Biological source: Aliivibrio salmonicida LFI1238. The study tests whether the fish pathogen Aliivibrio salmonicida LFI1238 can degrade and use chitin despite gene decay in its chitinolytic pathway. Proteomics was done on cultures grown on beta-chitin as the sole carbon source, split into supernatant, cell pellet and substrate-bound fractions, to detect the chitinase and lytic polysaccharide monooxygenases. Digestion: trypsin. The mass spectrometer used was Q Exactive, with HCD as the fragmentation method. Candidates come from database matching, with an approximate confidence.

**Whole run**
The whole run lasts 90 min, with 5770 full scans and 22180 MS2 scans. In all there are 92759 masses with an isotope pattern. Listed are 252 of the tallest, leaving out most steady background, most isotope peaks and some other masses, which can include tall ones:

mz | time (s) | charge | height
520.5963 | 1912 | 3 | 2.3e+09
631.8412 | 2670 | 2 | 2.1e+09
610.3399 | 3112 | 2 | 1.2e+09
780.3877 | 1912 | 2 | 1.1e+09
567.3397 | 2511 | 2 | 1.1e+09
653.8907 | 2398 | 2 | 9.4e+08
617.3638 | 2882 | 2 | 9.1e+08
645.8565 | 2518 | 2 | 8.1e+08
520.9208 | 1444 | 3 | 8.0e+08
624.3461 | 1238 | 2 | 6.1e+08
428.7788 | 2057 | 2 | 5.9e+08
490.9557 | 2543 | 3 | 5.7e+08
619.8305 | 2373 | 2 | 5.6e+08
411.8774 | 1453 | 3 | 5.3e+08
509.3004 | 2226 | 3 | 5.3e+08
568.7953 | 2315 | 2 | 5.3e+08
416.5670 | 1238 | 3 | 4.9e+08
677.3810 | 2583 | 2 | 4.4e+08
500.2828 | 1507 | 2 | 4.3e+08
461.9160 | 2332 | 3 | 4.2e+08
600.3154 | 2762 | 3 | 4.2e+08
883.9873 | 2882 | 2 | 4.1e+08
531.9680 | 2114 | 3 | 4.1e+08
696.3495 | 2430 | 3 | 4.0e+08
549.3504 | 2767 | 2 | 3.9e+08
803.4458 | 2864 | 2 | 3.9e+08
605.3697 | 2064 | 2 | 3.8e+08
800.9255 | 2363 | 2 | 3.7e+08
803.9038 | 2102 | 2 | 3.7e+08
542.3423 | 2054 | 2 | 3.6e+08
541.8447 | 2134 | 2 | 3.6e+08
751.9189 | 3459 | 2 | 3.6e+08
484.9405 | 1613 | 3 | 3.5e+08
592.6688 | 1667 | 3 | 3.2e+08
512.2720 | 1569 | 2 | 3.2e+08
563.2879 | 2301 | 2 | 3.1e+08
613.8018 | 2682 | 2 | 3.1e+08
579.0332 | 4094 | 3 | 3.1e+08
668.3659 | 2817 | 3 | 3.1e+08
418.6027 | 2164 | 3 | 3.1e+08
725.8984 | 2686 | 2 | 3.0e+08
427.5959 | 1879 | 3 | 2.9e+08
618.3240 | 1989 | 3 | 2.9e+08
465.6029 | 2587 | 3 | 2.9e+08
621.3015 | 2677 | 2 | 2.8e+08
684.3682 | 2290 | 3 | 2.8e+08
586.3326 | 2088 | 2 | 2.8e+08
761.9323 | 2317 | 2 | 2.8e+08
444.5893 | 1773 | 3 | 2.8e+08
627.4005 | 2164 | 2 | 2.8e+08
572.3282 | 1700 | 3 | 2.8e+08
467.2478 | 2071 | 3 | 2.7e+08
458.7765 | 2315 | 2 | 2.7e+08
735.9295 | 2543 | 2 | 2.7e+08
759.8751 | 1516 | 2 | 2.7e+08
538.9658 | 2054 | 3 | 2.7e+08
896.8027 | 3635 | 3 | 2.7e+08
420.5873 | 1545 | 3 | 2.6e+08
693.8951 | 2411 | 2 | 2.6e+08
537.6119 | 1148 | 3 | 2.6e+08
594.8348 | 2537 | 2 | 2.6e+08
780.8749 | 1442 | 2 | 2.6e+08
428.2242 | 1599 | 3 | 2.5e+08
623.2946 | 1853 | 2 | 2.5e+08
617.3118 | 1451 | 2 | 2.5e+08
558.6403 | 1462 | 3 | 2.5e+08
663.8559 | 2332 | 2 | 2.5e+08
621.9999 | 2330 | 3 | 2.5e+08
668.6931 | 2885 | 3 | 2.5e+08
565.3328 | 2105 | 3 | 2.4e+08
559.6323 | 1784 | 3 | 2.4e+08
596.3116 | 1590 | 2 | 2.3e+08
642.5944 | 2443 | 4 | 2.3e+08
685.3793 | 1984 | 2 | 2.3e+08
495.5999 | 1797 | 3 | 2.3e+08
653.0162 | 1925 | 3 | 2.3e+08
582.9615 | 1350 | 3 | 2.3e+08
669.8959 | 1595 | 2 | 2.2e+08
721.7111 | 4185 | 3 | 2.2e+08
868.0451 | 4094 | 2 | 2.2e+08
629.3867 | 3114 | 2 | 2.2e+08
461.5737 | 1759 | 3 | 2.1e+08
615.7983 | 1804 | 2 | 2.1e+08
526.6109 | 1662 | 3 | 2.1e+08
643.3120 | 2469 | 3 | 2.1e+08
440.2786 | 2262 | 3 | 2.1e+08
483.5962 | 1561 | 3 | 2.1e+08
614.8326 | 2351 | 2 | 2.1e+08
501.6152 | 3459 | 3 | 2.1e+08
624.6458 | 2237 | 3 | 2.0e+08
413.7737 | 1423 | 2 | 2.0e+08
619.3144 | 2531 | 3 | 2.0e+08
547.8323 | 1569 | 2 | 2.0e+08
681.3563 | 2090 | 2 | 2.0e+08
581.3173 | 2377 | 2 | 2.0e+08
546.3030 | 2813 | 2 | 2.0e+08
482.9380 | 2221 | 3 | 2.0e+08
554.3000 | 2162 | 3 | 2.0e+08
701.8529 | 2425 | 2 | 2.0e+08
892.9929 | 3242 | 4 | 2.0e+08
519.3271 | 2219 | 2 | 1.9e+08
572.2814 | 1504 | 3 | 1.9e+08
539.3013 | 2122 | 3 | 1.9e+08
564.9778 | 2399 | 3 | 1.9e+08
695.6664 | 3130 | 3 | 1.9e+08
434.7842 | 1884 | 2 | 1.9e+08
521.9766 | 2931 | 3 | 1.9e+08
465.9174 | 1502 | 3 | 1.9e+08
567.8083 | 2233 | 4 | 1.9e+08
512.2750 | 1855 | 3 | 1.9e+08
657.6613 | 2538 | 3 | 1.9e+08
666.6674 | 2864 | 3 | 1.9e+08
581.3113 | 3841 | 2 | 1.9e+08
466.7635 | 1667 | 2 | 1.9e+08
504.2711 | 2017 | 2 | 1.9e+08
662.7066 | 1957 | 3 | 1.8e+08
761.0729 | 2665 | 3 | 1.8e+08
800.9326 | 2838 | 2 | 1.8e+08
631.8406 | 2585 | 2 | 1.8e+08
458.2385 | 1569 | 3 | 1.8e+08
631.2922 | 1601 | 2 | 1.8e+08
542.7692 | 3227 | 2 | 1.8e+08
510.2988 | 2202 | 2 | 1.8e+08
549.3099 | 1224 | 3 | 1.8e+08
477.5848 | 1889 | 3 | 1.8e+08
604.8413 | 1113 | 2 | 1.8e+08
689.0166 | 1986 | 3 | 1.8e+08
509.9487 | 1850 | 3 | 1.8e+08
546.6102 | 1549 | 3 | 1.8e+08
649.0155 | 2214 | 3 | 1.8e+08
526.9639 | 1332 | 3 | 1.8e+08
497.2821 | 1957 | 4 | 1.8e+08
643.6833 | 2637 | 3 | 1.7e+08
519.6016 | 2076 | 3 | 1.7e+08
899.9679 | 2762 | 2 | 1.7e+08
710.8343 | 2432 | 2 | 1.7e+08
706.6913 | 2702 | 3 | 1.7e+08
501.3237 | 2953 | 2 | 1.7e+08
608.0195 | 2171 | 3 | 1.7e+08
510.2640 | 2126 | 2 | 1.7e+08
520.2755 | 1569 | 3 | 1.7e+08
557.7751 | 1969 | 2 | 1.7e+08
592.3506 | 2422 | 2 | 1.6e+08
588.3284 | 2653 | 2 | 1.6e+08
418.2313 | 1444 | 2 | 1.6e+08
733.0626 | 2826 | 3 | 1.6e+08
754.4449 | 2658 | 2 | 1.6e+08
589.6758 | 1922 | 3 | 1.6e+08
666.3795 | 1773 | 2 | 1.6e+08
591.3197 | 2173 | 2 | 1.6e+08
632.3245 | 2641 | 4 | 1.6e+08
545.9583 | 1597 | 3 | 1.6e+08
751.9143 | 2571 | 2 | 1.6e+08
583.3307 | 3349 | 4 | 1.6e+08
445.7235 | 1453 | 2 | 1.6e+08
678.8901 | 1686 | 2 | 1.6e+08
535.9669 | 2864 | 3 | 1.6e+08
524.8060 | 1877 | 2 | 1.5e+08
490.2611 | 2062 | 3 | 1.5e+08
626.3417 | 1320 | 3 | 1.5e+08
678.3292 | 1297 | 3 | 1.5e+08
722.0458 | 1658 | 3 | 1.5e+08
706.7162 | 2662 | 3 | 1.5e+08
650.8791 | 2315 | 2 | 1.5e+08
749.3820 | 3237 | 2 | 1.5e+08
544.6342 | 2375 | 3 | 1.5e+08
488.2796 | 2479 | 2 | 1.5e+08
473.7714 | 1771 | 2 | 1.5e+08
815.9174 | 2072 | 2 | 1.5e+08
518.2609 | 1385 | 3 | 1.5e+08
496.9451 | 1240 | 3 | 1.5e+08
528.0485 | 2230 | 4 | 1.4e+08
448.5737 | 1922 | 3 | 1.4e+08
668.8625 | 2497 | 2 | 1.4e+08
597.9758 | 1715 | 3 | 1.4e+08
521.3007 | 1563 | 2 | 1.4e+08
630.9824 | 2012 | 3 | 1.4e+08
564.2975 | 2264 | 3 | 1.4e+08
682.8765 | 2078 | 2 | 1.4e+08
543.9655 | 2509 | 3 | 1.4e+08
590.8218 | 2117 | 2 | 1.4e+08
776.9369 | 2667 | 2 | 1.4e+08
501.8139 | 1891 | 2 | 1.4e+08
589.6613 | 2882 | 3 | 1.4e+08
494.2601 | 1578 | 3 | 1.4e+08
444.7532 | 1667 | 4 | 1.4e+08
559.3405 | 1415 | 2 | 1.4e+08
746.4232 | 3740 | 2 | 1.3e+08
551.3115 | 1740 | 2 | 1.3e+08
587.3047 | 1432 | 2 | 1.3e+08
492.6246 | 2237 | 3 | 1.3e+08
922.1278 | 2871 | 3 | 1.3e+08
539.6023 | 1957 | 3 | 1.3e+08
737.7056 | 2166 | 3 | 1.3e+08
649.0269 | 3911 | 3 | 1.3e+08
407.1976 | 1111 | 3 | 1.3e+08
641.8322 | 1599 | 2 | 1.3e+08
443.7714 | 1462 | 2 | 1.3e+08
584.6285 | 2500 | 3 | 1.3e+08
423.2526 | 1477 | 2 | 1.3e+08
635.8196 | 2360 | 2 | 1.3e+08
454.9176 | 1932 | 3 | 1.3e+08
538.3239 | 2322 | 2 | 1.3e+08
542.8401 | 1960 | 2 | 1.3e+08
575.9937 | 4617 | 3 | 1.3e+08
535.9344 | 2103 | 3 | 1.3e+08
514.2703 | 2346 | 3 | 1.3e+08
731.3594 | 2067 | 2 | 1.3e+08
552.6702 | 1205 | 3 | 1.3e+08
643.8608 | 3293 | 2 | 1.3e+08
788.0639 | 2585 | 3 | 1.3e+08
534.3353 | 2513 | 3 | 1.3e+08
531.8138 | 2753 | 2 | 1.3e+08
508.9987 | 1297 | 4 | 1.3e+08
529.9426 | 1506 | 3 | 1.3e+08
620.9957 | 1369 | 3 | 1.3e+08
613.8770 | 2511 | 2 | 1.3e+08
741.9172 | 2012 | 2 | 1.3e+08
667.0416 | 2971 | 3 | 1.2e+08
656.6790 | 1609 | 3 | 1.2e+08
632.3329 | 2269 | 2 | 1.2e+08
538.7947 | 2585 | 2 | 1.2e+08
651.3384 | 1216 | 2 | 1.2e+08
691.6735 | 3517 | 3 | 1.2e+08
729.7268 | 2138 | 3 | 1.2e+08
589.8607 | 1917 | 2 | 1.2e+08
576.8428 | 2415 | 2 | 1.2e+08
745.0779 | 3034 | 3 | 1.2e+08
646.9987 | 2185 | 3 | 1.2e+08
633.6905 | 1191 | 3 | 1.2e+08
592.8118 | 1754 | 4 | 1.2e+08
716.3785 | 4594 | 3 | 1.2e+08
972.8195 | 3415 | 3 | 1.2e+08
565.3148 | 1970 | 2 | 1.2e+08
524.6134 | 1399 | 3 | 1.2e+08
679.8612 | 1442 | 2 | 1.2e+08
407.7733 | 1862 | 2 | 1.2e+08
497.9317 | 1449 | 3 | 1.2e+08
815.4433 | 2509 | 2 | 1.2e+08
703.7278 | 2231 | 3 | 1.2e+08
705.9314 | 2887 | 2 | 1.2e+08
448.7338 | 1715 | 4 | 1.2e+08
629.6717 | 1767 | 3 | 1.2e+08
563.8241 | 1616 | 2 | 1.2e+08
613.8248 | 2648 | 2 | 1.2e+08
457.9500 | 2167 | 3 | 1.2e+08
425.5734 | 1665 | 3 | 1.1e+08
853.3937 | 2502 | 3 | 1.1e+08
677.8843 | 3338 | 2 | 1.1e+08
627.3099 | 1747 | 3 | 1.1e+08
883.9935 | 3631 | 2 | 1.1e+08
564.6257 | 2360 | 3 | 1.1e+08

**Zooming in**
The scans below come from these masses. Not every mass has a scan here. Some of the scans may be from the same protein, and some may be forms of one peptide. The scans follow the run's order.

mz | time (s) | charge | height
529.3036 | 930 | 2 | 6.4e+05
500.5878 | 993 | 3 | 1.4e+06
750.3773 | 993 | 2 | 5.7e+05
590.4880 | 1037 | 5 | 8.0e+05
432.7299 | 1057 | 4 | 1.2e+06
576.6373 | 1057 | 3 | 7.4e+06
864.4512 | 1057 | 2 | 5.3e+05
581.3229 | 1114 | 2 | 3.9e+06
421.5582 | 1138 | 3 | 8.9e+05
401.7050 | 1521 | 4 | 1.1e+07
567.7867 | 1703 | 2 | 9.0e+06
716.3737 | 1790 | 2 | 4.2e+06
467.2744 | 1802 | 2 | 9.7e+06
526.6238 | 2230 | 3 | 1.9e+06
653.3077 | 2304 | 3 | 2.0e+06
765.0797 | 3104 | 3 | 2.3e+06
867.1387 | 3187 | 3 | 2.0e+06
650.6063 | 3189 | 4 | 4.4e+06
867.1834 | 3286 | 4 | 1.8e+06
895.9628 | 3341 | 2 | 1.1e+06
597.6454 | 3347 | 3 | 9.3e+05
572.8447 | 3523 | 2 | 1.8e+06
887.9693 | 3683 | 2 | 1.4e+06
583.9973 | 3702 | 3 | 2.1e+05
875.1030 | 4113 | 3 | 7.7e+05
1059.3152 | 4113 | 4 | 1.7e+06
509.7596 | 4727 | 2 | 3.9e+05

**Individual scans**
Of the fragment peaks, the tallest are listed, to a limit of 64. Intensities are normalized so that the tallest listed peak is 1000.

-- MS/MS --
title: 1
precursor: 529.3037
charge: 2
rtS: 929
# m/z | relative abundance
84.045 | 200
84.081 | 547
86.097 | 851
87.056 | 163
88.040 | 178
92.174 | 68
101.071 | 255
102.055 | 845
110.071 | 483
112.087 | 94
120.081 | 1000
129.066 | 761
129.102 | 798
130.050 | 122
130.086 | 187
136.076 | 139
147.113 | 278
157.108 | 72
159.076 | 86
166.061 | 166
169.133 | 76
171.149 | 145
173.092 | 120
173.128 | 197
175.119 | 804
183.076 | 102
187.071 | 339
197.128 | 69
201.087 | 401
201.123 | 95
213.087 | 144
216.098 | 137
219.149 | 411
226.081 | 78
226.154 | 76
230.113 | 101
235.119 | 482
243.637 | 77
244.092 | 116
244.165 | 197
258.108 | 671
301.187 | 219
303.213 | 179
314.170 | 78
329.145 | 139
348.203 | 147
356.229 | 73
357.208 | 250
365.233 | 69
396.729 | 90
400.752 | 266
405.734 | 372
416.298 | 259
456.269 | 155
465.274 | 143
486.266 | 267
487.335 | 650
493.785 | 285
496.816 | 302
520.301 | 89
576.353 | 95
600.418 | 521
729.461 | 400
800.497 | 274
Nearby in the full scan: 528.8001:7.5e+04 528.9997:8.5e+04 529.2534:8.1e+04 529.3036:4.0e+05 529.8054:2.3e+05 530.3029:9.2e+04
Potential peptides: {"AGEAELALKR": 0.99}
From: Sodium/dicarboxylate symporter (VSAL_I1281, B6EK16)
Marked peaks: 84.05: Imm-E-H2O | 84.08: Imm-K-NH3 | 86.10: Imm-L/I | 101.07: a2 | 102.06: Imm-E | 112.09: Imm-R-NH3 | 129.07: b2 | 157.11: y1-H2O | 175.12: y1 | 230.11: a3 | 258.11: b3 | 303.21: y2 | 314.17: int. AEL | 329.15: b4 | 356.23: y6-H2O++ | 365.23: y6++ | 400.75: y7++ | 416.30: y3 | 456.27: y8-H2O++ | 465.27: y8++ | 487.34: y4 | 493.79: y9++ | 520.30: precursor-H2O++ | 600.42: y5 | 729.46: y6 | 800.50: y7

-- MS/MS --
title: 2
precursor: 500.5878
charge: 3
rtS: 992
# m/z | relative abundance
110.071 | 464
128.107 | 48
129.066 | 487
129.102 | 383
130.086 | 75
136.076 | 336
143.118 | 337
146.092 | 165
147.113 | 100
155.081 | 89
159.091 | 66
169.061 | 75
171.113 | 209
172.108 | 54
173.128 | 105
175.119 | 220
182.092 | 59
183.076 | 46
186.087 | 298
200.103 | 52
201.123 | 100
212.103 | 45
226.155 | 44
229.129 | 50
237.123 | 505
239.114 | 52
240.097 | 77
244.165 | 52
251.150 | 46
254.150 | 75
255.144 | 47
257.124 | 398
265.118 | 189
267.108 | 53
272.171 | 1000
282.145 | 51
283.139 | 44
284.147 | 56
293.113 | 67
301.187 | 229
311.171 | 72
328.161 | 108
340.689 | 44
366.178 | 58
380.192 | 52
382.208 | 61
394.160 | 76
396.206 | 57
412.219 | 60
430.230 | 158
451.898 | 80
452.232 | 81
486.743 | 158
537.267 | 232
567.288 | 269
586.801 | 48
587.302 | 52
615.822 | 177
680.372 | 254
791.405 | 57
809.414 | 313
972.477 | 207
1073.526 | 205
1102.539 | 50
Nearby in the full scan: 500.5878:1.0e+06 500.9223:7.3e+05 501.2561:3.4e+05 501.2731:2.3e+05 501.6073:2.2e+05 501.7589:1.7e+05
Potential peptides: {"AGQAVTYEIHEGPK": 0.99}
From: Cold shock-like protein CspD (cspD, B6EIX2)
Marked peaks: 110.07: Imm-H | 129.07: b2 | 129.10: y1-H2O | 130.09: y1-NH3 | 136.08: Imm-Y | 143.12: int. AV-CO | 147.11: y1 | 155.08: int. GP | 171.11: int. AV | 172.11: int. QA-CO | 173.13: int. VT-CO | 186.09: int. GQ | 200.10: int. QA | 201.12: int. VT | 226.16: y2-H2O | 229.13: a3 | 237.12: int. TY-CO | 239.11: b3-H2O | 240.10: b3-NH3 | 244.17: y2 | 251.15: int. IH | 257.12: b3 | 265.12: int. TY | 267.11: int. HE | 284.15: y5++ | 293.11: int. YE | 301.19: y3 | 328.16: b4 | 340.69: y6++ | 380.19: int. EIH | 394.16: int. TYE | 396.21: y7-H2O++ | 412.22: y4-H2O | 430.23: y4 | 486.74: y8++ | 537.27: y9++ | 567.29: y5 | 586.80: y10++ | 587.30: y10++ 13C | 680.37: y6 | 791.41: y7-H2O | 809.41: y7 | 972.48: y8 | 1073.53: y9

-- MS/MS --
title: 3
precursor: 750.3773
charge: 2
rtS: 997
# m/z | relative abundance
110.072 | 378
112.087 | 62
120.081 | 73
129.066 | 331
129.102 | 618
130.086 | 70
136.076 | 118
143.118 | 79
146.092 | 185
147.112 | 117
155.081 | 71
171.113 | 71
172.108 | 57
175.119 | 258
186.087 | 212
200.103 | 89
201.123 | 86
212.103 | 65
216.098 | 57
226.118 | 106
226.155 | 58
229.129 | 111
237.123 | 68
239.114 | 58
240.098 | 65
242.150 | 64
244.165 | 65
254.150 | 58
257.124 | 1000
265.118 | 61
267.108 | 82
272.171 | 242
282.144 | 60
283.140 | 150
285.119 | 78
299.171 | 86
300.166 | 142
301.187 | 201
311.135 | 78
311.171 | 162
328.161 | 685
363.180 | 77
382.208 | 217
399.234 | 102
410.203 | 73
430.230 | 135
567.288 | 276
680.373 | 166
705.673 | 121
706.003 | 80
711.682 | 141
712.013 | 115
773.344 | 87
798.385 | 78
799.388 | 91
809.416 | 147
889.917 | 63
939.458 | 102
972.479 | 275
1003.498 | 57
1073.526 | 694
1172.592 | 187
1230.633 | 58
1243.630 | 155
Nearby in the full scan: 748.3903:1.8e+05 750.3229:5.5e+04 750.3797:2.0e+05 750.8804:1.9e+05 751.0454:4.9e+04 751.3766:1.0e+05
The same neutral mass as scan 2, at another charge and at about the same time. Recurring here: that scan's y2, y3, y4, y5, y6, y7, y8 and y9.
Potential peptides: {"AGQAVTYEIHEGPK": 0.99}
From: Cold shock-like protein CspD (cspD, B6EIX2)
Marked peaks: 110.07: Imm-H | 129.07: b2 | 129.10: y1-H2O | 130.09: y1-NH3 | 136.08: Imm-Y | 143.12: int. AV-CO | 147.11: y1 | 155.08: int. GP | 171.11: int. AV | 172.11: int. QA-CO | 186.09: int. GQ | 200.10: int. QA | 201.12: int. VT | 226.16: y2-H2O | 229.13: a3 | 237.12: int. TY-CO | 239.11: b3-H2O | 240.10: b3-NH3 | 244.17: y2 | 257.12: b3 | 265.12: int. TY | 267.11: int. HE | 299.17: int. QAV | 300.17: a4 | 301.19: y3 | 311.14: b4-NH3 | 328.16: b4 | 410.20: b5-NH3 | 430.23: y4 | 567.29: y5 | 680.37: y6 | 809.42: y7 | 972.48: y8 | 1073.53: y9 | 1172.59: y10 | 1243.63: y11

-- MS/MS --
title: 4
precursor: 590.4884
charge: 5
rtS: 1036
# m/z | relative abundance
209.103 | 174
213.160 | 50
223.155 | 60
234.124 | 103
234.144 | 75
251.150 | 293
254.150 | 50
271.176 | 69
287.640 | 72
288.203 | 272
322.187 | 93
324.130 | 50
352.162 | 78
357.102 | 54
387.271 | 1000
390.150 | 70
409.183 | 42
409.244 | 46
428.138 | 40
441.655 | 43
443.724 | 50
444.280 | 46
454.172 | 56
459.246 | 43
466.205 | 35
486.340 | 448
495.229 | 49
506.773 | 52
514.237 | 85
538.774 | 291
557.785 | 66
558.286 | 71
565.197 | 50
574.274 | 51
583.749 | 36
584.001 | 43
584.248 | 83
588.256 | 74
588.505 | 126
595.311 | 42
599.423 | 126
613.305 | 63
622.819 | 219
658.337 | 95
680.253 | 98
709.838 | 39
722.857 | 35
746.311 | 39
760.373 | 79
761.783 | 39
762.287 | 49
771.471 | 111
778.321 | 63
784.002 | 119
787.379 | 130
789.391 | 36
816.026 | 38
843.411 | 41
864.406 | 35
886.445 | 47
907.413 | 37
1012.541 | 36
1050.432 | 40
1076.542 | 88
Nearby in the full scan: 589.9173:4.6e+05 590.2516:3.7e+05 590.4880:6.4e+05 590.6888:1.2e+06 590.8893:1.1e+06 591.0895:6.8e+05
Potential peptides: unknown

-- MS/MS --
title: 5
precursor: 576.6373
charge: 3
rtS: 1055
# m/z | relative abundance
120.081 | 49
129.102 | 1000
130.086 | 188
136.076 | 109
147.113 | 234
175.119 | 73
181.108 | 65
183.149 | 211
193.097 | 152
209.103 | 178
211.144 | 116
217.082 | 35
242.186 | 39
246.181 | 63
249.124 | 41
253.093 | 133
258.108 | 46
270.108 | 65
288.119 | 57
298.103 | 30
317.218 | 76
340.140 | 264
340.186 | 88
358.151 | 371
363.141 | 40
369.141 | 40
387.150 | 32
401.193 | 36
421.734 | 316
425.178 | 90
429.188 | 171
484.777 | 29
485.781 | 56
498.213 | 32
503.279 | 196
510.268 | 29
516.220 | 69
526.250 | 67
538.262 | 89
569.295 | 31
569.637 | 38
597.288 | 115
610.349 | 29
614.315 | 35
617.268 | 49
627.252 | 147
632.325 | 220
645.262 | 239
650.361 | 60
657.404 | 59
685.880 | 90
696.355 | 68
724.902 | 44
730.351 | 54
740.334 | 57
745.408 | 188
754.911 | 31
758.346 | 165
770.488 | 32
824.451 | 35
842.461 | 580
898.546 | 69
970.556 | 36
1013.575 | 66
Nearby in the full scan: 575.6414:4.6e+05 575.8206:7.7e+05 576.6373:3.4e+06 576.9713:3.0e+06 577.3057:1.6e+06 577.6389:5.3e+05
Potential peptides: {"GYHASEIKPLEGEAVK": 0.99}
From: Cold shock-like protein CspD (cspD, B6EIX2)
Marked peaks: 129.10: y1-H2O | 130.09: y1-NH3 | 136.08: Imm-Y | 147.11: y1 | 181.11: int. HA-CO | 183.15: int. PL-CO | 193.10: a2 | 209.10: int. HA | 211.14: int. PL | 217.08: int. SE | 242.19: int. IK | 246.18: y2 | 258.11: int. GEA | 270.11: int. ASE-H2O | 288.12: int. ASE | 317.22: y3 | 340.14: b3-H2O | 340.19: int. PLE | 358.15: b3 | 387.15: int. EGEA | 401.19: a4 | 421.73: y8++ | 425.18: int. HASE | 429.19: b4 | 485.78: y9++ | 498.21: b5-H2O | 503.28: y5 | 516.22: b5 | 526.25: int. PLEGE | 597.29: int. PLEGEA | 614.32: y6-H2O | 617.27: a6 | 627.25: b6-H2O | 632.33: y6 | 645.26: b6 | 650.36: y12++ | 685.88: y13++ | 730.35: a7 | 740.33: b7-H2O | 745.41: y7 | 758.35: b7 | 824.45: y8-H2O | 842.46: y8 | 970.56: y9

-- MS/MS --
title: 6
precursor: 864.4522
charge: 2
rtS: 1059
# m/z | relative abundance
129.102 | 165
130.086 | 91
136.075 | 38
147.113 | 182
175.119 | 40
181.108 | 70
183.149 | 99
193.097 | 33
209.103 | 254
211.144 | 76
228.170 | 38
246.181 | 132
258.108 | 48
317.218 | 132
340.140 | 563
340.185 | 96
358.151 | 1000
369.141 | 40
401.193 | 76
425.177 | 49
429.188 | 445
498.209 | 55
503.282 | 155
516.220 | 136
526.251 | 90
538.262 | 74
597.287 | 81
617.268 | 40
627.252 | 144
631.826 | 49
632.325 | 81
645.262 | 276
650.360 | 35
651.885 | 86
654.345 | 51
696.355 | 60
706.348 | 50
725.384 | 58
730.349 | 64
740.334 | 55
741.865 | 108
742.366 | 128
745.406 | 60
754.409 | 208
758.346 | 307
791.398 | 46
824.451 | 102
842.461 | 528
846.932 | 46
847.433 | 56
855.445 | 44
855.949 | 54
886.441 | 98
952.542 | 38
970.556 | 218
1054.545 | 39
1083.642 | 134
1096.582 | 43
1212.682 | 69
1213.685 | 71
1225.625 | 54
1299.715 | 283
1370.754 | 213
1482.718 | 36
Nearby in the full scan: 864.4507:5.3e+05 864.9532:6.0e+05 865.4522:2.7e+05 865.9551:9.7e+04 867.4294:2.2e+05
The same neutral mass as scan 5, at another charge and at about the same time. The peaks in common include scan 5's y2, y3, y5, y6, y7, y8, y9 and y12++.
Potential peptides: {"GYHASEIKPLEGEAVK": 0.99}
From: Cold shock-like protein CspD (cspD, B6EIX2)
Marked peaks: 129.10: y1-H2O | 130.09: y1-NH3 | 136.08: Imm-Y | 147.11: y1 | 181.11: int. HA-CO | 183.15: int. PL-CO | 193.10: a2 | 209.10: int. HA | 211.14: int. PL | 228.17: y2-H2O | 246.18: y2 | 258.11: int. GEA | 317.22: y3 | 340.14: b3-H2O | 340.19: int. PLE | 358.15: b3 | 401.19: a4 | 425.18: int. HASE | 429.19: b4 | 498.21: b5-H2O | 503.28: y5 | 516.22: b5 | 526.25: int. PLEGE | 597.29: int. PLEGEA | 617.27: a6 | 627.25: b6-H2O | 632.33: y6 | 645.26: b6 | 650.36: y12++ | 706.35: b13++ | 730.35: a7 | 740.33: b7-H2O | 741.87: b14++ | 742.37: b14++ 13C | 745.41: y7 | 754.41: y14++ | 758.35: b7 | 791.40: b15++ | 824.45: y8-H2O | 842.46: y8 | 855.45: precursor-H2O++ | 855.95: precursor-H2O++ 13C | 886.44: b8 | 952.54: y9-H2O | 970.56: y9 | 1083.64: y10 | 1096.58: b10 | 1212.68: y11 | 1213.69: y11 13C | 1225.63: b11 | 1299.72: y12 | 1370.75: y13 | 1482.72: b14

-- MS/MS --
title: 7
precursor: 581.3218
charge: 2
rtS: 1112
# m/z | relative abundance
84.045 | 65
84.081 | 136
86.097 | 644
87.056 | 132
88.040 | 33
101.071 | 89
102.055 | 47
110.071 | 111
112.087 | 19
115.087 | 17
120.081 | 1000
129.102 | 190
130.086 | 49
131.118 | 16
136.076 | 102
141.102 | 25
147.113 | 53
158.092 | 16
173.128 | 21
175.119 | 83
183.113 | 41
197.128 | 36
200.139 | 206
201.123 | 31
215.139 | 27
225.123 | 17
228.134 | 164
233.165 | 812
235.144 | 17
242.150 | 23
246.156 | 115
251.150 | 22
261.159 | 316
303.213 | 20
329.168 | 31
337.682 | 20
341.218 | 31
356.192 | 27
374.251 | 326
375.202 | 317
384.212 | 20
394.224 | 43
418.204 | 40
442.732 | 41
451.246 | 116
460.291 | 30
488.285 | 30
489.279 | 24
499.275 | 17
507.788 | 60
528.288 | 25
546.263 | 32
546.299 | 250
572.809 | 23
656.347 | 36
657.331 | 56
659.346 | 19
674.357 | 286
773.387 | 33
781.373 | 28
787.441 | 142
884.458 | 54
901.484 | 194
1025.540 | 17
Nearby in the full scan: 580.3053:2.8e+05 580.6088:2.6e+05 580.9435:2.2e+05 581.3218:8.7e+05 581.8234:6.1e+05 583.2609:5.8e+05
Potential peptides: {"FLNLQGDARK": 0.99}
From: Type IV pilus, mannose-sensitive hemagglutinin A (mshA, B6EM81)
Marked peaks: 84.05: Imm-Q-NH3 | 84.08: Imm-K-NH3 | 86.10: Imm-L/I | 87.06: Imm-N | 88.04: Imm-D | 101.07: Imm-Q | 112.09: Imm-R-NH3 | 120.08: Imm-F | 129.10: y1-H2O | 130.09: y1-NH3 | 147.11: y1 | 200.14: int. LN-CO | 228.13: int. LN | 233.17: a2 | 242.15: int. LQ | 261.16: b2 | 303.21: y2 | 329.17: y6-NH3++ | 337.68: y6++ | 341.22: int. LNL | 356.19: int. NLQ | 374.25: y3 | 375.20: b3 | 394.22: y7++ | 442.73: y8-NH3++ | 451.25: y8++ | 460.29: a4 | 488.29: b4 | 489.28: y4 | 499.28: y9-NH3++ | 507.79: y9++ | 528.29: y5-H2O | 546.30: y5 | 572.81: precursor-NH3++ | 657.33: y6-NH3 | 674.36: y6 | 787.44: y7 | 884.46: y8-NH3 | 901.48: y8

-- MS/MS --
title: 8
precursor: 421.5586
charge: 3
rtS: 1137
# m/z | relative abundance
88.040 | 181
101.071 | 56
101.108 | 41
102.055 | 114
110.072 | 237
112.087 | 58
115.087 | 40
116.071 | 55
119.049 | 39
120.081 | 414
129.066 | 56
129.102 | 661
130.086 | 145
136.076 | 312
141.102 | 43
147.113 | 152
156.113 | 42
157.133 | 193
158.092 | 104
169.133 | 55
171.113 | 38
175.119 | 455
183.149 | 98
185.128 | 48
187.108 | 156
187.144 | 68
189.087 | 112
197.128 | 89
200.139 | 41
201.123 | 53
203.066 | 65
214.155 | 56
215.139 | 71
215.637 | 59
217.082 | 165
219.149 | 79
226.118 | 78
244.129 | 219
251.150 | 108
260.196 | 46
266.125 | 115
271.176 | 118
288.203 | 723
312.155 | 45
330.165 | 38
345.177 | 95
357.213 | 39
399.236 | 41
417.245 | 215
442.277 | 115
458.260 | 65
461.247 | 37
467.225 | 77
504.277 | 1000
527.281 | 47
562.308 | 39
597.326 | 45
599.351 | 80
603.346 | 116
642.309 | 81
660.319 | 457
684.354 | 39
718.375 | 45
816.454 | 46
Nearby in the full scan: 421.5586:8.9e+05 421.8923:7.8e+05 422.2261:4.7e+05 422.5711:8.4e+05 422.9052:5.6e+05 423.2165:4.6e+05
Potential peptides: {"KDTLSDVSEIR": 0.99}
From: Type IV pilus, mannose-sensitive hemagglutinin A (mshA, B6EM81)
Marked peaks: 88.04: Imm-D | 101.11: a1 | 102.06: Imm-E | 112.09: Imm-R-NH3 | 158.09: y1-NH3 | 175.12: y1 | 187.11: int. VS | 187.14: int. TL-CO | 189.09: int. DT-CO | 197.13: int. TL-H2O | 201.12: int. LS | 203.07: int. SD | 215.14: int. TL | 217.08: int. DT | 226.12: b2-H2O | 244.13: b2 | 271.18: y2-NH3 | 288.20: y2 | 312.16: int. DTL-H2O | 330.17: int. DTL | 345.18: b3 | 399.24: y3-H2O | 417.25: y3 | 458.26: b4 | 504.28: y4 | 527.28: b5-H2O | 603.35: y5 | 642.31: b6-H2O | 660.32: b6 | 718.38: y6

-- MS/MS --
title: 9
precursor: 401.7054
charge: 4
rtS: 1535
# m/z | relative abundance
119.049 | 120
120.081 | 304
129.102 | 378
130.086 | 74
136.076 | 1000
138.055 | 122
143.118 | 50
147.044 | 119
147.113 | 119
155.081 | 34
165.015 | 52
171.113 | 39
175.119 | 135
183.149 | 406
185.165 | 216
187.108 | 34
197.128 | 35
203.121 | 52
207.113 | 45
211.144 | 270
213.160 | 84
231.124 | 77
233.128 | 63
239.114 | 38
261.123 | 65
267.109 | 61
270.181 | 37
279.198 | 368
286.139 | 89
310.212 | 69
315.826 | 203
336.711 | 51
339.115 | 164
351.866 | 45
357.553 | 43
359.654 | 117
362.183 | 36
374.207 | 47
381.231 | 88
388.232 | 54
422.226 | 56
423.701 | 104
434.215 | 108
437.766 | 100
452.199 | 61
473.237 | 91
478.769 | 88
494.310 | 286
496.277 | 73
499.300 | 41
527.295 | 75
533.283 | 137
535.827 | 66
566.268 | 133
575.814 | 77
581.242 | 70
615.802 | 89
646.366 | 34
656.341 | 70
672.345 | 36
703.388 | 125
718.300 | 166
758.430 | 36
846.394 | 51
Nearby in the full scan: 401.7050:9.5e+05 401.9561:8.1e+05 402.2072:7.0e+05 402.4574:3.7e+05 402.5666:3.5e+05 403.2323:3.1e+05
Potential peptides: not identified

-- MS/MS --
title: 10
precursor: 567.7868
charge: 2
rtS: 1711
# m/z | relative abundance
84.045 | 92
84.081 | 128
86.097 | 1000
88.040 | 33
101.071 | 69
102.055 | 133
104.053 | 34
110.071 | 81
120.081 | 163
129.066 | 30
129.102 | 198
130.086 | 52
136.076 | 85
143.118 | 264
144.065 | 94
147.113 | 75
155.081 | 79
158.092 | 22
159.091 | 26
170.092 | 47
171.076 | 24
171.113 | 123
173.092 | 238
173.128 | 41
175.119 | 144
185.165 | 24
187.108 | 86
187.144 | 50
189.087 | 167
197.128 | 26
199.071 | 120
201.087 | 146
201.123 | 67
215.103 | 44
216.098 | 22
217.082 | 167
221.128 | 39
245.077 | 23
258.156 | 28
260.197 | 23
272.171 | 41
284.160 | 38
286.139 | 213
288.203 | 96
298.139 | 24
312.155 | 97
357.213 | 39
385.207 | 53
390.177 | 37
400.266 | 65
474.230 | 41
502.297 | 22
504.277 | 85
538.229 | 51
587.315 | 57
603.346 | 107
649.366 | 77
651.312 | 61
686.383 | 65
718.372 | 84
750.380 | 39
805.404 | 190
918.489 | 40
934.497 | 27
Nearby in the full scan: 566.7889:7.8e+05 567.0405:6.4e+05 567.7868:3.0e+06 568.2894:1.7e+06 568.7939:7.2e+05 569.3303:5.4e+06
Against scan 8, this peptide measures about 128.09 Da lighter. The peaks in common include that scan's y1, y2, y4, y5 and y6. Shifted by that mass: scan 8's b3 to 217.08 (b2 here).
Potential peptides: {"DTLSDVSEIR": 0.99}
From: Type IV pilus, mannose-sensitive hemagglutinin A (mshA, B6EM81)
Marked peaks: 84.05: Imm-E-H2O | 86.10: Imm-L/I | 88.04: a1 | 102.06: Imm-E | 158.09: y1-NH3 | 175.12: y1 | 189.09: a2 | 199.07: b2-H2O | 217.08: b2 | 288.20: y2 | 312.16: b3-H2O | 504.28: y4 | 603.35: y5 | 718.37: y6 | 805.40: y7 | 918.49: y8
Probable co-eluting peptide: GIDVVLSEM[Oxidation]R, 2+, precursor 567.80. Ions: 171.11: b2 | 286.14: b3 | 385.21: b4 | 538.23: y4 | 651.31: y5 | 750.38: y6

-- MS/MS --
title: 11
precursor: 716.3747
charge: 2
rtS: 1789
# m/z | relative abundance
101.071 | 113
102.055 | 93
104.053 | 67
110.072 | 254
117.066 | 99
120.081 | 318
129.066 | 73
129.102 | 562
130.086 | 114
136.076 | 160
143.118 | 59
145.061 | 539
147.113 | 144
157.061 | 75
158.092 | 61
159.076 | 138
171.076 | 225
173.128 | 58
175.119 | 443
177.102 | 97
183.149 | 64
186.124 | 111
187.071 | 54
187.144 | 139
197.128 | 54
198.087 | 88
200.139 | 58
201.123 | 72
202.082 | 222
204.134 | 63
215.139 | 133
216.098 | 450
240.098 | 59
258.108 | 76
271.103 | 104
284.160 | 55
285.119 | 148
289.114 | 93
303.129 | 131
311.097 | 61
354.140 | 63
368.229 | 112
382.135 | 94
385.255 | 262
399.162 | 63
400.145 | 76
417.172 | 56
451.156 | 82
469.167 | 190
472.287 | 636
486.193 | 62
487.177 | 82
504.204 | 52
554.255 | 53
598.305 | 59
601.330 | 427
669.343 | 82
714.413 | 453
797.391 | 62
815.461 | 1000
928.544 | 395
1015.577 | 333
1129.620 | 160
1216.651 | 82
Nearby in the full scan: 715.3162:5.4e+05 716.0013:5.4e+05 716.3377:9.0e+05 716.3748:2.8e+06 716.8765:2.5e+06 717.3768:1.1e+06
Potential peptides: {"SGASNSLTLESPLR": 0.99}
From: 5'-nucleotidase SurE (surE, B6EKL3)
Marked peaks: 101.07: int. GA-CO | 102.06: Imm-E | 117.07: a2 | 129.07: int. GA | 145.06: b2 | 158.09: y1-NH3 | 159.08: int. AS | 173.13: int. SL-CO | 175.12: y1 | 187.14: int. LT-CO | 197.13: int. LT-H2O | 198.09: b3-H2O | 201.12: int. SL | 202.08: int. SN | 215.14: int. LT | 216.10: b3 | 271.10: int. SNS-H2O | 285.12: b4-H2O | 289.11: int. SNS | 303.13: b4 | 368.23: y3-NH3 | 385.26: y3 | 399.16: b5-H2O | 400.15: b5-NH3 | 417.17: b5 | 472.29: y4 | 486.19: b6-H2O | 487.18: b6-NH3 | 504.20: b6 | 601.33: y5 | 714.41: y6 | 815.46: y7 | 928.54: y8 | 1015.58: y9 | 1129.62: y10 | 1216.65: y11

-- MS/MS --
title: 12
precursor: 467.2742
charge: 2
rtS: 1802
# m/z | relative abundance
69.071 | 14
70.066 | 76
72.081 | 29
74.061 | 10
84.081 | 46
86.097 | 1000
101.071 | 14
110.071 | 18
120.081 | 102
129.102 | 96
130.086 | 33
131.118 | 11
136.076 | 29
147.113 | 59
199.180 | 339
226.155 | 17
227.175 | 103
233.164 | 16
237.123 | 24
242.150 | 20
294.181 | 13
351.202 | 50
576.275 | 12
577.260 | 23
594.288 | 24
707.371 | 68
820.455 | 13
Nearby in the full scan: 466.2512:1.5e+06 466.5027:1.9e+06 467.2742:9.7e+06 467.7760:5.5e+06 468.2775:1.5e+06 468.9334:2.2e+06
Potential peptides: {"LLIQDGFK": 0.99}
From: Erythronate-4-phosphate dehydrogenase (pdxB, B6EIW3)
Marked peaks: 84.08: Imm-K-NH3 | 86.10: Imm-L/I | 101.07: Imm-Q | 120.08: Imm-F | 129.10: y1-H2O | 130.09: y1-NH3 | 147.11: y1 | 199.18: a2 | 227.18: b2 | 242.15: int. IQ | 294.18: y2 | 351.20: y3 | 576.28: y5-H2O | 577.26: y5-NH3 | 594.29: y5 | 707.37: y6 | 820.46: y7

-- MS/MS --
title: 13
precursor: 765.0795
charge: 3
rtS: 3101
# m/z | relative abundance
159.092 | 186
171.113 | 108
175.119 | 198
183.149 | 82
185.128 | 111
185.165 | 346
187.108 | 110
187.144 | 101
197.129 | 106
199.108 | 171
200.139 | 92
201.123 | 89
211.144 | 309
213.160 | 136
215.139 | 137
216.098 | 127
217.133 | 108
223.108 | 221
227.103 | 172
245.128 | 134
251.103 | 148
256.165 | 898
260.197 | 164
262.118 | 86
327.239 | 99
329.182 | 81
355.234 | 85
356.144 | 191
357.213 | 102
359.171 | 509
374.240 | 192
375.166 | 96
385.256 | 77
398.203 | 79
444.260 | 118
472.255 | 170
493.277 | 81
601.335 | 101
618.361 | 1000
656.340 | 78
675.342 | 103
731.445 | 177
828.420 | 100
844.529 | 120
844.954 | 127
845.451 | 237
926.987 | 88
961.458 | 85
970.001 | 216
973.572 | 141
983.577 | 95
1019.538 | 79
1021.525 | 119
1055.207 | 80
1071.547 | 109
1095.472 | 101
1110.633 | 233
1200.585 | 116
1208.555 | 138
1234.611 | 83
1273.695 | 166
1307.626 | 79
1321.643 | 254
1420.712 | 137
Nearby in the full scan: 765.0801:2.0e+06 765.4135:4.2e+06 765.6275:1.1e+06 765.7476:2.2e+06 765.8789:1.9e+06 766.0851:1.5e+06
Potential peptides: {"AAIVSYSQSLYHELLPFNIK": 0.99}
From: Short chain dehydrogenase (VSAL_I1484, B6EL69)
Marked peaks: 256.17: b3 | 260.20: y2 | 327.24: a4 | 329.18: int. QSL | 355.23: b4 | 357.21: y3-NH3 | 359.17: int. PFN | 374.24: y3 | 472.26: int. LPFN | 493.28: int. HELL | 601.34: y5-NH3 | 618.36: y5 | 731.45: y6 | 844.53: y7 | 844.95: y14++ | 845.45: y14++ 13C | 970.00: y16++ | 973.57: y8 | 1019.54: y17++ | 1110.63: y9 | 1273.70: y10

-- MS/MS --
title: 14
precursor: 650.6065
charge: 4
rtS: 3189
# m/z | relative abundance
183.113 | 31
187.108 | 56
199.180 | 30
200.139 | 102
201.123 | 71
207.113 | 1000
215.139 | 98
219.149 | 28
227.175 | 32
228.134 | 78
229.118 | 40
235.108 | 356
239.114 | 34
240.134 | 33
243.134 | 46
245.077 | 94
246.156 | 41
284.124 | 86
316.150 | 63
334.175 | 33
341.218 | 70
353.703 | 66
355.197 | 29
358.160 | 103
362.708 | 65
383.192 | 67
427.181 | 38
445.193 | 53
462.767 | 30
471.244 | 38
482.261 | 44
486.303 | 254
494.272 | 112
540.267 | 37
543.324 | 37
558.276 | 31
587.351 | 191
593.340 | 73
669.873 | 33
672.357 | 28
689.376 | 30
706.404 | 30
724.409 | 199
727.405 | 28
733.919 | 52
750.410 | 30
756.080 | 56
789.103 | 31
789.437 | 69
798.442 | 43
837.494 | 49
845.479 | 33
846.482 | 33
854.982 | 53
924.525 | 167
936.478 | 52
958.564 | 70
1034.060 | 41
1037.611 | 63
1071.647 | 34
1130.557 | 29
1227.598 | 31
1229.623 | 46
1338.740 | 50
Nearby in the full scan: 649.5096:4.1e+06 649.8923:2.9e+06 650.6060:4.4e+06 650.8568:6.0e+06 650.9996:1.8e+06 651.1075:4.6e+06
Potential peptides: {"SFVSLDELLEKSDVISLHTPITR": 0.99}
From: Erythronate-4-phosphate dehydrogenase (pdxB, B6EIW3)
Marked peaks: 183.11: int. SL-H2O | 187.11: int. VS | 199.18: int. LL-CO | 201.12: int. SL | 207.11: a2 | 215.14: int. IT | 227.18: int. LL | 229.12: int. LD | 235.11: b2 | 239.11: int. HT | 245.08: int. DE | 316.15: int. SLD | 334.18: b3 | 353.70: y6-H2O++ | 358.16: int. LDE | 362.71: y6++ | 445.19: int. SLDE | 462.77: y8++ | 471.24: int. LDEL | 486.30: y4 | 587.35: y5 | 669.87: y12++ | 689.38: y18+++ | 706.40: y6-H2O | 724.41: y6 | 733.92: y13++ | 756.08: y20+++ | 789.10: y21+++ | 789.44: y14-H2O++ | 798.44: y14++ | 837.49: y7 | 854.98: y15++ | 924.53: y8 | 1037.61: y9 | 1338.74: y12
Probable co-eluting peptide: EIPADVVYQDDLVTAFR, 3+, precursor 651.00. Ions: 243.13: b2 | 494.27: y4 | 593.34: y5 | 936.48: y8 | 1227.60: y10

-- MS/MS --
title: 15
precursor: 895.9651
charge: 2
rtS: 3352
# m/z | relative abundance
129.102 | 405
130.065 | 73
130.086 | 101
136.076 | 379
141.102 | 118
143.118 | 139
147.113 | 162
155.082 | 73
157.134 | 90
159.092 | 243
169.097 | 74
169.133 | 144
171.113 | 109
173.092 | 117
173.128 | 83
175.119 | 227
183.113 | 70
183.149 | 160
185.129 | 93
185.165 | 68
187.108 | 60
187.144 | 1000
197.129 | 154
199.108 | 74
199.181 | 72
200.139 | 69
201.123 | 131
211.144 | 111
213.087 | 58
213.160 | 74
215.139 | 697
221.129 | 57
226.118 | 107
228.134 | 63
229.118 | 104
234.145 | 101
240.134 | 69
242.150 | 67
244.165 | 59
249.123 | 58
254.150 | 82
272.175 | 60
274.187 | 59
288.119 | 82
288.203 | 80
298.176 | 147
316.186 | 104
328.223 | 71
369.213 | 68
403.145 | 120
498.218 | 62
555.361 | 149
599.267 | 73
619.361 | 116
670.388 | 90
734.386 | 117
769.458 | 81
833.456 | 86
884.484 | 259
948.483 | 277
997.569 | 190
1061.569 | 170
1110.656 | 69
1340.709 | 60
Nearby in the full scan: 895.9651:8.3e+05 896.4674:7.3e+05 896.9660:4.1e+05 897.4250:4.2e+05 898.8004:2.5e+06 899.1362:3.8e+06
Potential peptides: {"TLTADDLIDVDALM[Oxidation]IR": 0.99}
From: Erythronate-4-phosphate dehydrogenase (pdxB, B6EIW3)
Marked peaks: 175.12: y1 | 187.14: a2 | 197.13: b2-H2O | 215.14: b2 | 288.12: int. TAD | 288.20: y2 | 298.18: b3-H2O | 316.19: b3 | 369.21: b4-H2O | 403.15: int. TADD | 555.36: y5-CH4SO | 599.27: b6-H2O | 619.36: y5 | 670.39: y6-CH4SO | 734.39: y6 | 769.46: y7-CH4SO | 833.46: y7 | 884.48: y8-CH4SO | 948.48: y8 | 997.57: y9-CH4SO | 1061.57: y9 | 1110.66: y10-CH4SO | 1340.71: y12-CH4SO

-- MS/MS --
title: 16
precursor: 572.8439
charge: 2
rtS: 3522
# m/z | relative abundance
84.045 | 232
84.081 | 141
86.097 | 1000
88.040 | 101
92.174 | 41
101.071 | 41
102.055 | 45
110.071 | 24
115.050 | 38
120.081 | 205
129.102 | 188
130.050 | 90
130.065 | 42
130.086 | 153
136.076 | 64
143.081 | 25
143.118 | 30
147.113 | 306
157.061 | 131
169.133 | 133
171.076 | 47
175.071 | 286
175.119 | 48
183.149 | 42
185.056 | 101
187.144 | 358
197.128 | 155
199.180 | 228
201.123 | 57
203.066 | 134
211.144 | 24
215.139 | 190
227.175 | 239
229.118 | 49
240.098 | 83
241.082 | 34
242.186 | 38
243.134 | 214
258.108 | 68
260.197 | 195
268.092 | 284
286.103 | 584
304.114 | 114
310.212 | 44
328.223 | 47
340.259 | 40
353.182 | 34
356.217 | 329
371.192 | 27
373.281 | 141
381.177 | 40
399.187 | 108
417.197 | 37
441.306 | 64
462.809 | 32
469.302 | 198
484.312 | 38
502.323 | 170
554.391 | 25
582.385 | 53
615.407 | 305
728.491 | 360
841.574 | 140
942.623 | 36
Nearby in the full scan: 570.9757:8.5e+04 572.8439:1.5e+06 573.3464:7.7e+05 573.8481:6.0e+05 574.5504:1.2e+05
Potential peptides: {"DSTLLIELLK": 0.99}
From: Protein ThiJ (thiJ, B6EIB5)
Marked peaks: 84.05: Imm-E-H2O | 84.08: Imm-K-NH3 | 86.10: Imm-L/I | 88.04: a1 | 102.06: Imm-E | 129.10: y1-H2O | 130.09: y1-NH3 | 147.11: y1 | 175.07: a2 | 185.06: b2-H2O | 187.14: int. TL-CO | 197.13: int. TL-H2O | 199.18: int. LL-CO | 203.07: b2 | 215.14: int. TL | 227.18: int. LL | 242.19: y2-H2O | 243.13: int. IE | 260.20: y2 | 286.10: b3-H2O | 304.11: b3 | 310.21: int. TLL-H2O | 328.22: int. TLL | 340.26: int. LLI | 356.22: int. LIE | 373.28: y3 | 399.19: b4-H2O | 417.20: b4 | 441.31: int. TLLI | 462.81: y8-H2O++ | 469.30: int. LLIE | 484.31: y4-H2O | 502.32: y4 | 615.41: y5 | 728.49: y6 | 841.57: y7 | 942.62: y8

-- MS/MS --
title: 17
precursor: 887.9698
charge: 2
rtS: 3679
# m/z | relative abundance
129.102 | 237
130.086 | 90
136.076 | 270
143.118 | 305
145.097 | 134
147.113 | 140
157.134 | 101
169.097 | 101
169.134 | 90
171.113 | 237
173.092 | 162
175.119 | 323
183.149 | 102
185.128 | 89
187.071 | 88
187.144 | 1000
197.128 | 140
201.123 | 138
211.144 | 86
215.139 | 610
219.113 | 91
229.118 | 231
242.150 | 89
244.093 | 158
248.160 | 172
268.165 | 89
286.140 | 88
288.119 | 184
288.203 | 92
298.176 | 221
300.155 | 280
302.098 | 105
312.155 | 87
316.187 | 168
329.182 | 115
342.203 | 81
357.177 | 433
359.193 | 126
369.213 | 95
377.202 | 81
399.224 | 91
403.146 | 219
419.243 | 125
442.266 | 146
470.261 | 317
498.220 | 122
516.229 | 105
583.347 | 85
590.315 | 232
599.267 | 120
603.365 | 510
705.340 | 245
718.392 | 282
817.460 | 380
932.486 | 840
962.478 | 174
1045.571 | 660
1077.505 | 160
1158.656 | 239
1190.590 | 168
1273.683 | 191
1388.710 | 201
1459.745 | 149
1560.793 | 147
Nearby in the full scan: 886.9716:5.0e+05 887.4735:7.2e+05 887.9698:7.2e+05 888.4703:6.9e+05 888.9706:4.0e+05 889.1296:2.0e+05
Relative to scan 15, the neutral mass is about 15.99 Da lighter. The peaks in common include scan 15's b2, b3, y1 and y2. Moved by the same mass: scan 15's y5 to 603.37, y6 to 718.39, y7 to 817.46, y8 to 932.49, y9 to 1045.57.
Potential peptides: {"TLTADDLIDVDALMIR": 0.99}
From: Erythronate-4-phosphate dehydrogenase (pdxB, B6EIW3)
Marked peaks: 145.10: int. TA-CO | 157.13: int. AL-CO | 173.09: int. TA | 175.12: y1 | 185.13: int. AL | 187.07: int. AD | 187.14: a2 | 197.13: b2-H2O | 201.12: int. DL-CO | 215.14: b2 | 229.12: int. DL | 286.14: int. VDA | 288.12: int. TAD | 288.20: y2 | 298.18: b3-H2O | 300.16: int. DAL | 302.10: int. ADD | 316.19: b3 | 342.20: int. DLI | 369.21: b4-H2O | 399.22: int. VDAL | 403.15: int. TADD | 419.24: y3 | 599.27: b6-H2O | 603.37: y5 | 718.39: y6 | 817.46: y7 | 932.49: y8 | 1045.57: y9 | 1158.66: y10 | 1273.68: y11 | 1388.71: y12 | 1459.75: y13 | 1560.79: y14

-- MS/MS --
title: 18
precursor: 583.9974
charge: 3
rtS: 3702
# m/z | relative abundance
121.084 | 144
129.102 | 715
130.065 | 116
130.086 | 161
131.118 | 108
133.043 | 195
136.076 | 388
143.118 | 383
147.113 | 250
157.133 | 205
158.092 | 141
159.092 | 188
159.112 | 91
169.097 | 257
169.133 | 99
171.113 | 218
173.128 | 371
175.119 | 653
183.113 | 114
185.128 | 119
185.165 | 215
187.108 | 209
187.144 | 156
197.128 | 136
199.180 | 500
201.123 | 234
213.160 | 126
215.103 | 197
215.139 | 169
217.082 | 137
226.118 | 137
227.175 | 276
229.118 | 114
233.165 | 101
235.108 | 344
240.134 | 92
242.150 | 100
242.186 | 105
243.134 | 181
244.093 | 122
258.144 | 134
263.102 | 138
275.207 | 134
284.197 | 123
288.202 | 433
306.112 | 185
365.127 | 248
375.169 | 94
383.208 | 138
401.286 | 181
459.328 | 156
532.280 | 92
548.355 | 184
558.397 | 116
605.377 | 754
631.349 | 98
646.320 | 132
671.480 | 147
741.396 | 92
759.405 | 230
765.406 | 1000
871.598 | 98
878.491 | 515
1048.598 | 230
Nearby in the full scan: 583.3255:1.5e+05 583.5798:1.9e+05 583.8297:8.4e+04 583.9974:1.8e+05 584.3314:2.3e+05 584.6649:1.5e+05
Potential peptides: {"IITGM[Oxidation]VAGILC[Carbamidomethyl]GFLIR": 0.99}
From: Sodium/dicarboxylate symporter (VSAL_I1281, B6EK16)
Marked peaks: 133.04: Imm-C(cam) | 158.09: y1-NH3 | 175.12: y1 | 199.18: a2 | 227.18: b2 | 242.15: int. AGI | 284.20: int. GIL | 288.20: y2 | 306.11: int. TGM[Oxidation] | 365.13: int. C[Carbamidomethyl]GF | 375.17: int. GM[Oxidation]VA | 383.21: y6++ | 401.29: y3 | 532.28: b5 | 548.36: y4 | 605.38: y5 | 631.35: b6 | 741.40: b8-H2O | 759.41: b8 | 765.41: y6 | 878.49: y7 | 1048.60: y9

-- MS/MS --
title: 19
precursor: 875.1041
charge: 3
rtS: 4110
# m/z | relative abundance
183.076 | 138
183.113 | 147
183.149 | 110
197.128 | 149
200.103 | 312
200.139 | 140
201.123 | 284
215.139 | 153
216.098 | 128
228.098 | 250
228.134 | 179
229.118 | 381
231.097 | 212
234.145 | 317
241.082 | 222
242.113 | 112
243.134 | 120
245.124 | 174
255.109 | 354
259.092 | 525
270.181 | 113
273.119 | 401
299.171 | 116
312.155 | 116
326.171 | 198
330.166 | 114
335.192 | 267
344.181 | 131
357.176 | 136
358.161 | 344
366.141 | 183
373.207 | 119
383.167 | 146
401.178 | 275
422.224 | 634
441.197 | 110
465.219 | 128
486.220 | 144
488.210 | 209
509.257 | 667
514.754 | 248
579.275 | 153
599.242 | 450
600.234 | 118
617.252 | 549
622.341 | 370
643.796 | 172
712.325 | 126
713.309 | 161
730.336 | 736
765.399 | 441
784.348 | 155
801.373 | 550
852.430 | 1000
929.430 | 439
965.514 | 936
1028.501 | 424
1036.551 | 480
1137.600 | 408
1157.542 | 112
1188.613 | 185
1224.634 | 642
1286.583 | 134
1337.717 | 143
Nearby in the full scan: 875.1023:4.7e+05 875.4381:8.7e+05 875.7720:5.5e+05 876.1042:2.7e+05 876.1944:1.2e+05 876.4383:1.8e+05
Potential peptides: unknown

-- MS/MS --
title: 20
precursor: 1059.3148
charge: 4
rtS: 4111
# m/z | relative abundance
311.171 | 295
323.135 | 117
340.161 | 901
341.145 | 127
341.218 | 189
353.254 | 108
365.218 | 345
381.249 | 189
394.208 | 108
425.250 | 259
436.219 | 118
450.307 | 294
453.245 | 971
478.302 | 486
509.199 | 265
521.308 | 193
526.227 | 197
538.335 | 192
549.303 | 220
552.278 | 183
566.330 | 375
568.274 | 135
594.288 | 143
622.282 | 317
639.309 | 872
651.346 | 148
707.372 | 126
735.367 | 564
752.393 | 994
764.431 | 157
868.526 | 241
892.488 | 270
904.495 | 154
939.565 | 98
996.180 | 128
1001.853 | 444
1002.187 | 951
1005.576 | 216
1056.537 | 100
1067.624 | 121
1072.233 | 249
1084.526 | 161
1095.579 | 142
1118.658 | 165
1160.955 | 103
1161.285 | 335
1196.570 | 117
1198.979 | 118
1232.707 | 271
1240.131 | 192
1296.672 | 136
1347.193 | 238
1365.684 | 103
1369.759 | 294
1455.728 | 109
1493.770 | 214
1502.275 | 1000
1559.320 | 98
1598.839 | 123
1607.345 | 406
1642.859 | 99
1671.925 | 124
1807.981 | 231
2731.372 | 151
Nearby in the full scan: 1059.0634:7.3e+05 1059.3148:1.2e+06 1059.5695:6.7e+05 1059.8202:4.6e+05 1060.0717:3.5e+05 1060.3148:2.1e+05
Potential peptides: {"ADPQNLLPVAPIPNVTLNQQWDHSTLHNLIQLVYDVR picked at isotope +2": 0.99}
From: Erythronate-4-phosphate dehydrogenase (pdxB, B6EIW3)
Marked peaks: 311.17: int. PNV | 340.16: int. PQN | 341.15: int. DPQ | 341.22: int. NLL | 365.22: int. PVAP | 381.25: int. LPVA | 453.25: int. PQNL | 478.30: int. PVAPI | 509.20: b5-NH3 | 521.31: int. PIPNV | 526.23: b5 | 552.28: y4 | 566.33: int. PQNLL | 622.28: b6-NH3 | 639.31: b6 | 651.35: y5 | 735.37: b7-NH3 | 752.39: b7 | 764.43: y6 | 892.49: y7 | 904.50: y15++ | 1001.85: y25+++ | 1002.19: y25+++ 13C | 1005.58: y8 | 1095.58: y28+++ | 1118.66: y9 | 1160.96: y30+++ | 1161.29: y30+++ 13C | 1232.71: y10 | 1240.13: y20++ | 1296.67: y21++ | 1347.19: y22++ | 1369.76: y11 | 1493.77: y25-NH3++ | 1502.28: y25++ | 1598.84: y27-NH3++ | 1607.35: y27++ | 1642.86: y28++ | 1807.98: y15

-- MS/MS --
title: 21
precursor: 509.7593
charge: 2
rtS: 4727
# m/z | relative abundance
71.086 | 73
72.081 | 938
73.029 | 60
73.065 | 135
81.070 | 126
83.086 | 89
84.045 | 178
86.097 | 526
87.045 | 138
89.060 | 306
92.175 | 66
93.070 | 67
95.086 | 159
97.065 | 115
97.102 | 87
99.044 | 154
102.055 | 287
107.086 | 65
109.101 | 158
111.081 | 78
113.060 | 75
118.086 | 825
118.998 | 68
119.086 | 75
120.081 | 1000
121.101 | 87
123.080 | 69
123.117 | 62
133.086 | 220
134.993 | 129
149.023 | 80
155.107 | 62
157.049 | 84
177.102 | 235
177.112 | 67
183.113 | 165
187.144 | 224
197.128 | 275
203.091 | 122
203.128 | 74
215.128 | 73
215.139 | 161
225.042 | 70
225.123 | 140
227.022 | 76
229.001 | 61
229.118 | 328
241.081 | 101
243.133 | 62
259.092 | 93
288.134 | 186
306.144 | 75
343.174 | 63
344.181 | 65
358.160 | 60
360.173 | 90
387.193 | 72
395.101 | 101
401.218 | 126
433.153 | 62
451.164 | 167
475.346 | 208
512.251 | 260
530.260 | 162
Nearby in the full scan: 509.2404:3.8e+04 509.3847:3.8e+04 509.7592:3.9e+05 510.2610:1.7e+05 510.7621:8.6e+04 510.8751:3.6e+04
Potential peptides: {"[Gln->pyro-Glu]-QLGFTIEEV": 0.90}
From: Erythronate-4-phosphate dehydrogenase (pdxB, B6EIW3)
Marked peaks: 72.08: Imm-V | 84.05: a1 | 86.10: Imm-L/I | 102.06: Imm-E | 118.09: y1 | 120.08: Imm-F | 187.14: int. TI-CO | 197.13: a2 | 215.14: int. TI | 225.12: b2 | 229.12: y2-H2O | 241.08: int. EE-H2O | 243.13: int. IE | 259.09: int. EE | 288.13: int. GFT-H2O | 306.14: int. GFT | 344.18: int. TIE | 358.16: y3-H2O | 512.25: b5-H2O | 530.26: b5

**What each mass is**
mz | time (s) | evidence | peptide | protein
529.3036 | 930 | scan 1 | AGEAELALKR | Sodium/dicarboxylate symporter (B6EK16)
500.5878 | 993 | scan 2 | AGQAVTYEIHEGPK | cspD
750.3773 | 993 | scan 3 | AGQAVTYEIHEGPK | cspD
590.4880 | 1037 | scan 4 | unknown | -
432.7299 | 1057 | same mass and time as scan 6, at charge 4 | GYHASEIKPLEGEAVK | cspD
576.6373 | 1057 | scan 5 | GYHASEIKPLEGEAVK | cspD
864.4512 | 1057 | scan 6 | GYHASEIKPLEGEAVK | cspD
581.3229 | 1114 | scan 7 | FLNLQGDARK | mshA
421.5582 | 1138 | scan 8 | KDTLSDVSEIR | mshA
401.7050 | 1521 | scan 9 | unknown | -
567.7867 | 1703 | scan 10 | DTLSDVSEIR | mshA
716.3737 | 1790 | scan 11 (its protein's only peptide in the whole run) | SGASNSLTLESPLR | surE (rests on one peptide)
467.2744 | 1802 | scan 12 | LLIQDGFK | pdxB
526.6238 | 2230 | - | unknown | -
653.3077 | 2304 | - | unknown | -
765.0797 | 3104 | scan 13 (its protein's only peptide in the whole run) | AAIVSYSQSLYHELLPFNIK | Short chain dehydrogenase (B6EL69) (rests on one peptide)
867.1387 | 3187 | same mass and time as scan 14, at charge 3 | SFVSLDELLEKSDVISLHTPITR | pdxB
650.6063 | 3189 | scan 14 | SFVSLDELLEKSDVISLHTPITR | pdxB
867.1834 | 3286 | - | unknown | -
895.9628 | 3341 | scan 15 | TLTADDLIDVDALM[Oxidation]IR | pdxB
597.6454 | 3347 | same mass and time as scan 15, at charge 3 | TLTADDLIDVDALM[Oxidation]IR | pdxB
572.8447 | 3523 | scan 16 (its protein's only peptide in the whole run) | DSTLLIELLK | thiJ (rests on one peptide)
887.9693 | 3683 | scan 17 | TLTADDLIDVDALMIR | pdxB
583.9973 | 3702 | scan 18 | IITGM[Oxidation]VAGILC[Carbamidomethyl]GFLIR | Sodium/dicarboxylate symporter (B6EK16)
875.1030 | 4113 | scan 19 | unknown | -
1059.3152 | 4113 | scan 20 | ADPQNLLPVAPIPNVTLNQQWDHSTLHNLIQLVYDVR picked at isotope +2 | pdxB
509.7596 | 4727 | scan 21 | [Gln->pyro-Glu]-QLGFTIEEV | pdxB

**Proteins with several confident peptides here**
- Scans 1 and 18: 2 peptides of Sodium/dicarboxylate symporter (VSAL_I1281, B6EK16). These scans cover residues 16-31 and 423-432 of its 434 residues.
- Scans 2, 3, 5 and 6: 2 peptides of Cold shock-like protein CspD (cspD, B6EIX2). These scans cover residues 44-73 of its 73 residues.
- Scans 7, 8 and 10: 3 peptides of Type IV pilus, mannose-sensitive hemagglutinin A (mshA, B6EM81). These scans cover residues 30-39 and 120-130 of its 156 residues.
- Scans 12, 14, 15, 17, 20 and 21: 5 peptides of Erythronate-4-phosphate dehydrogenase (pdxB, B6EIW3). These scans cover residues 29-44, 158-180, 222-229, 285-321 and 368-376 of its 376 residues.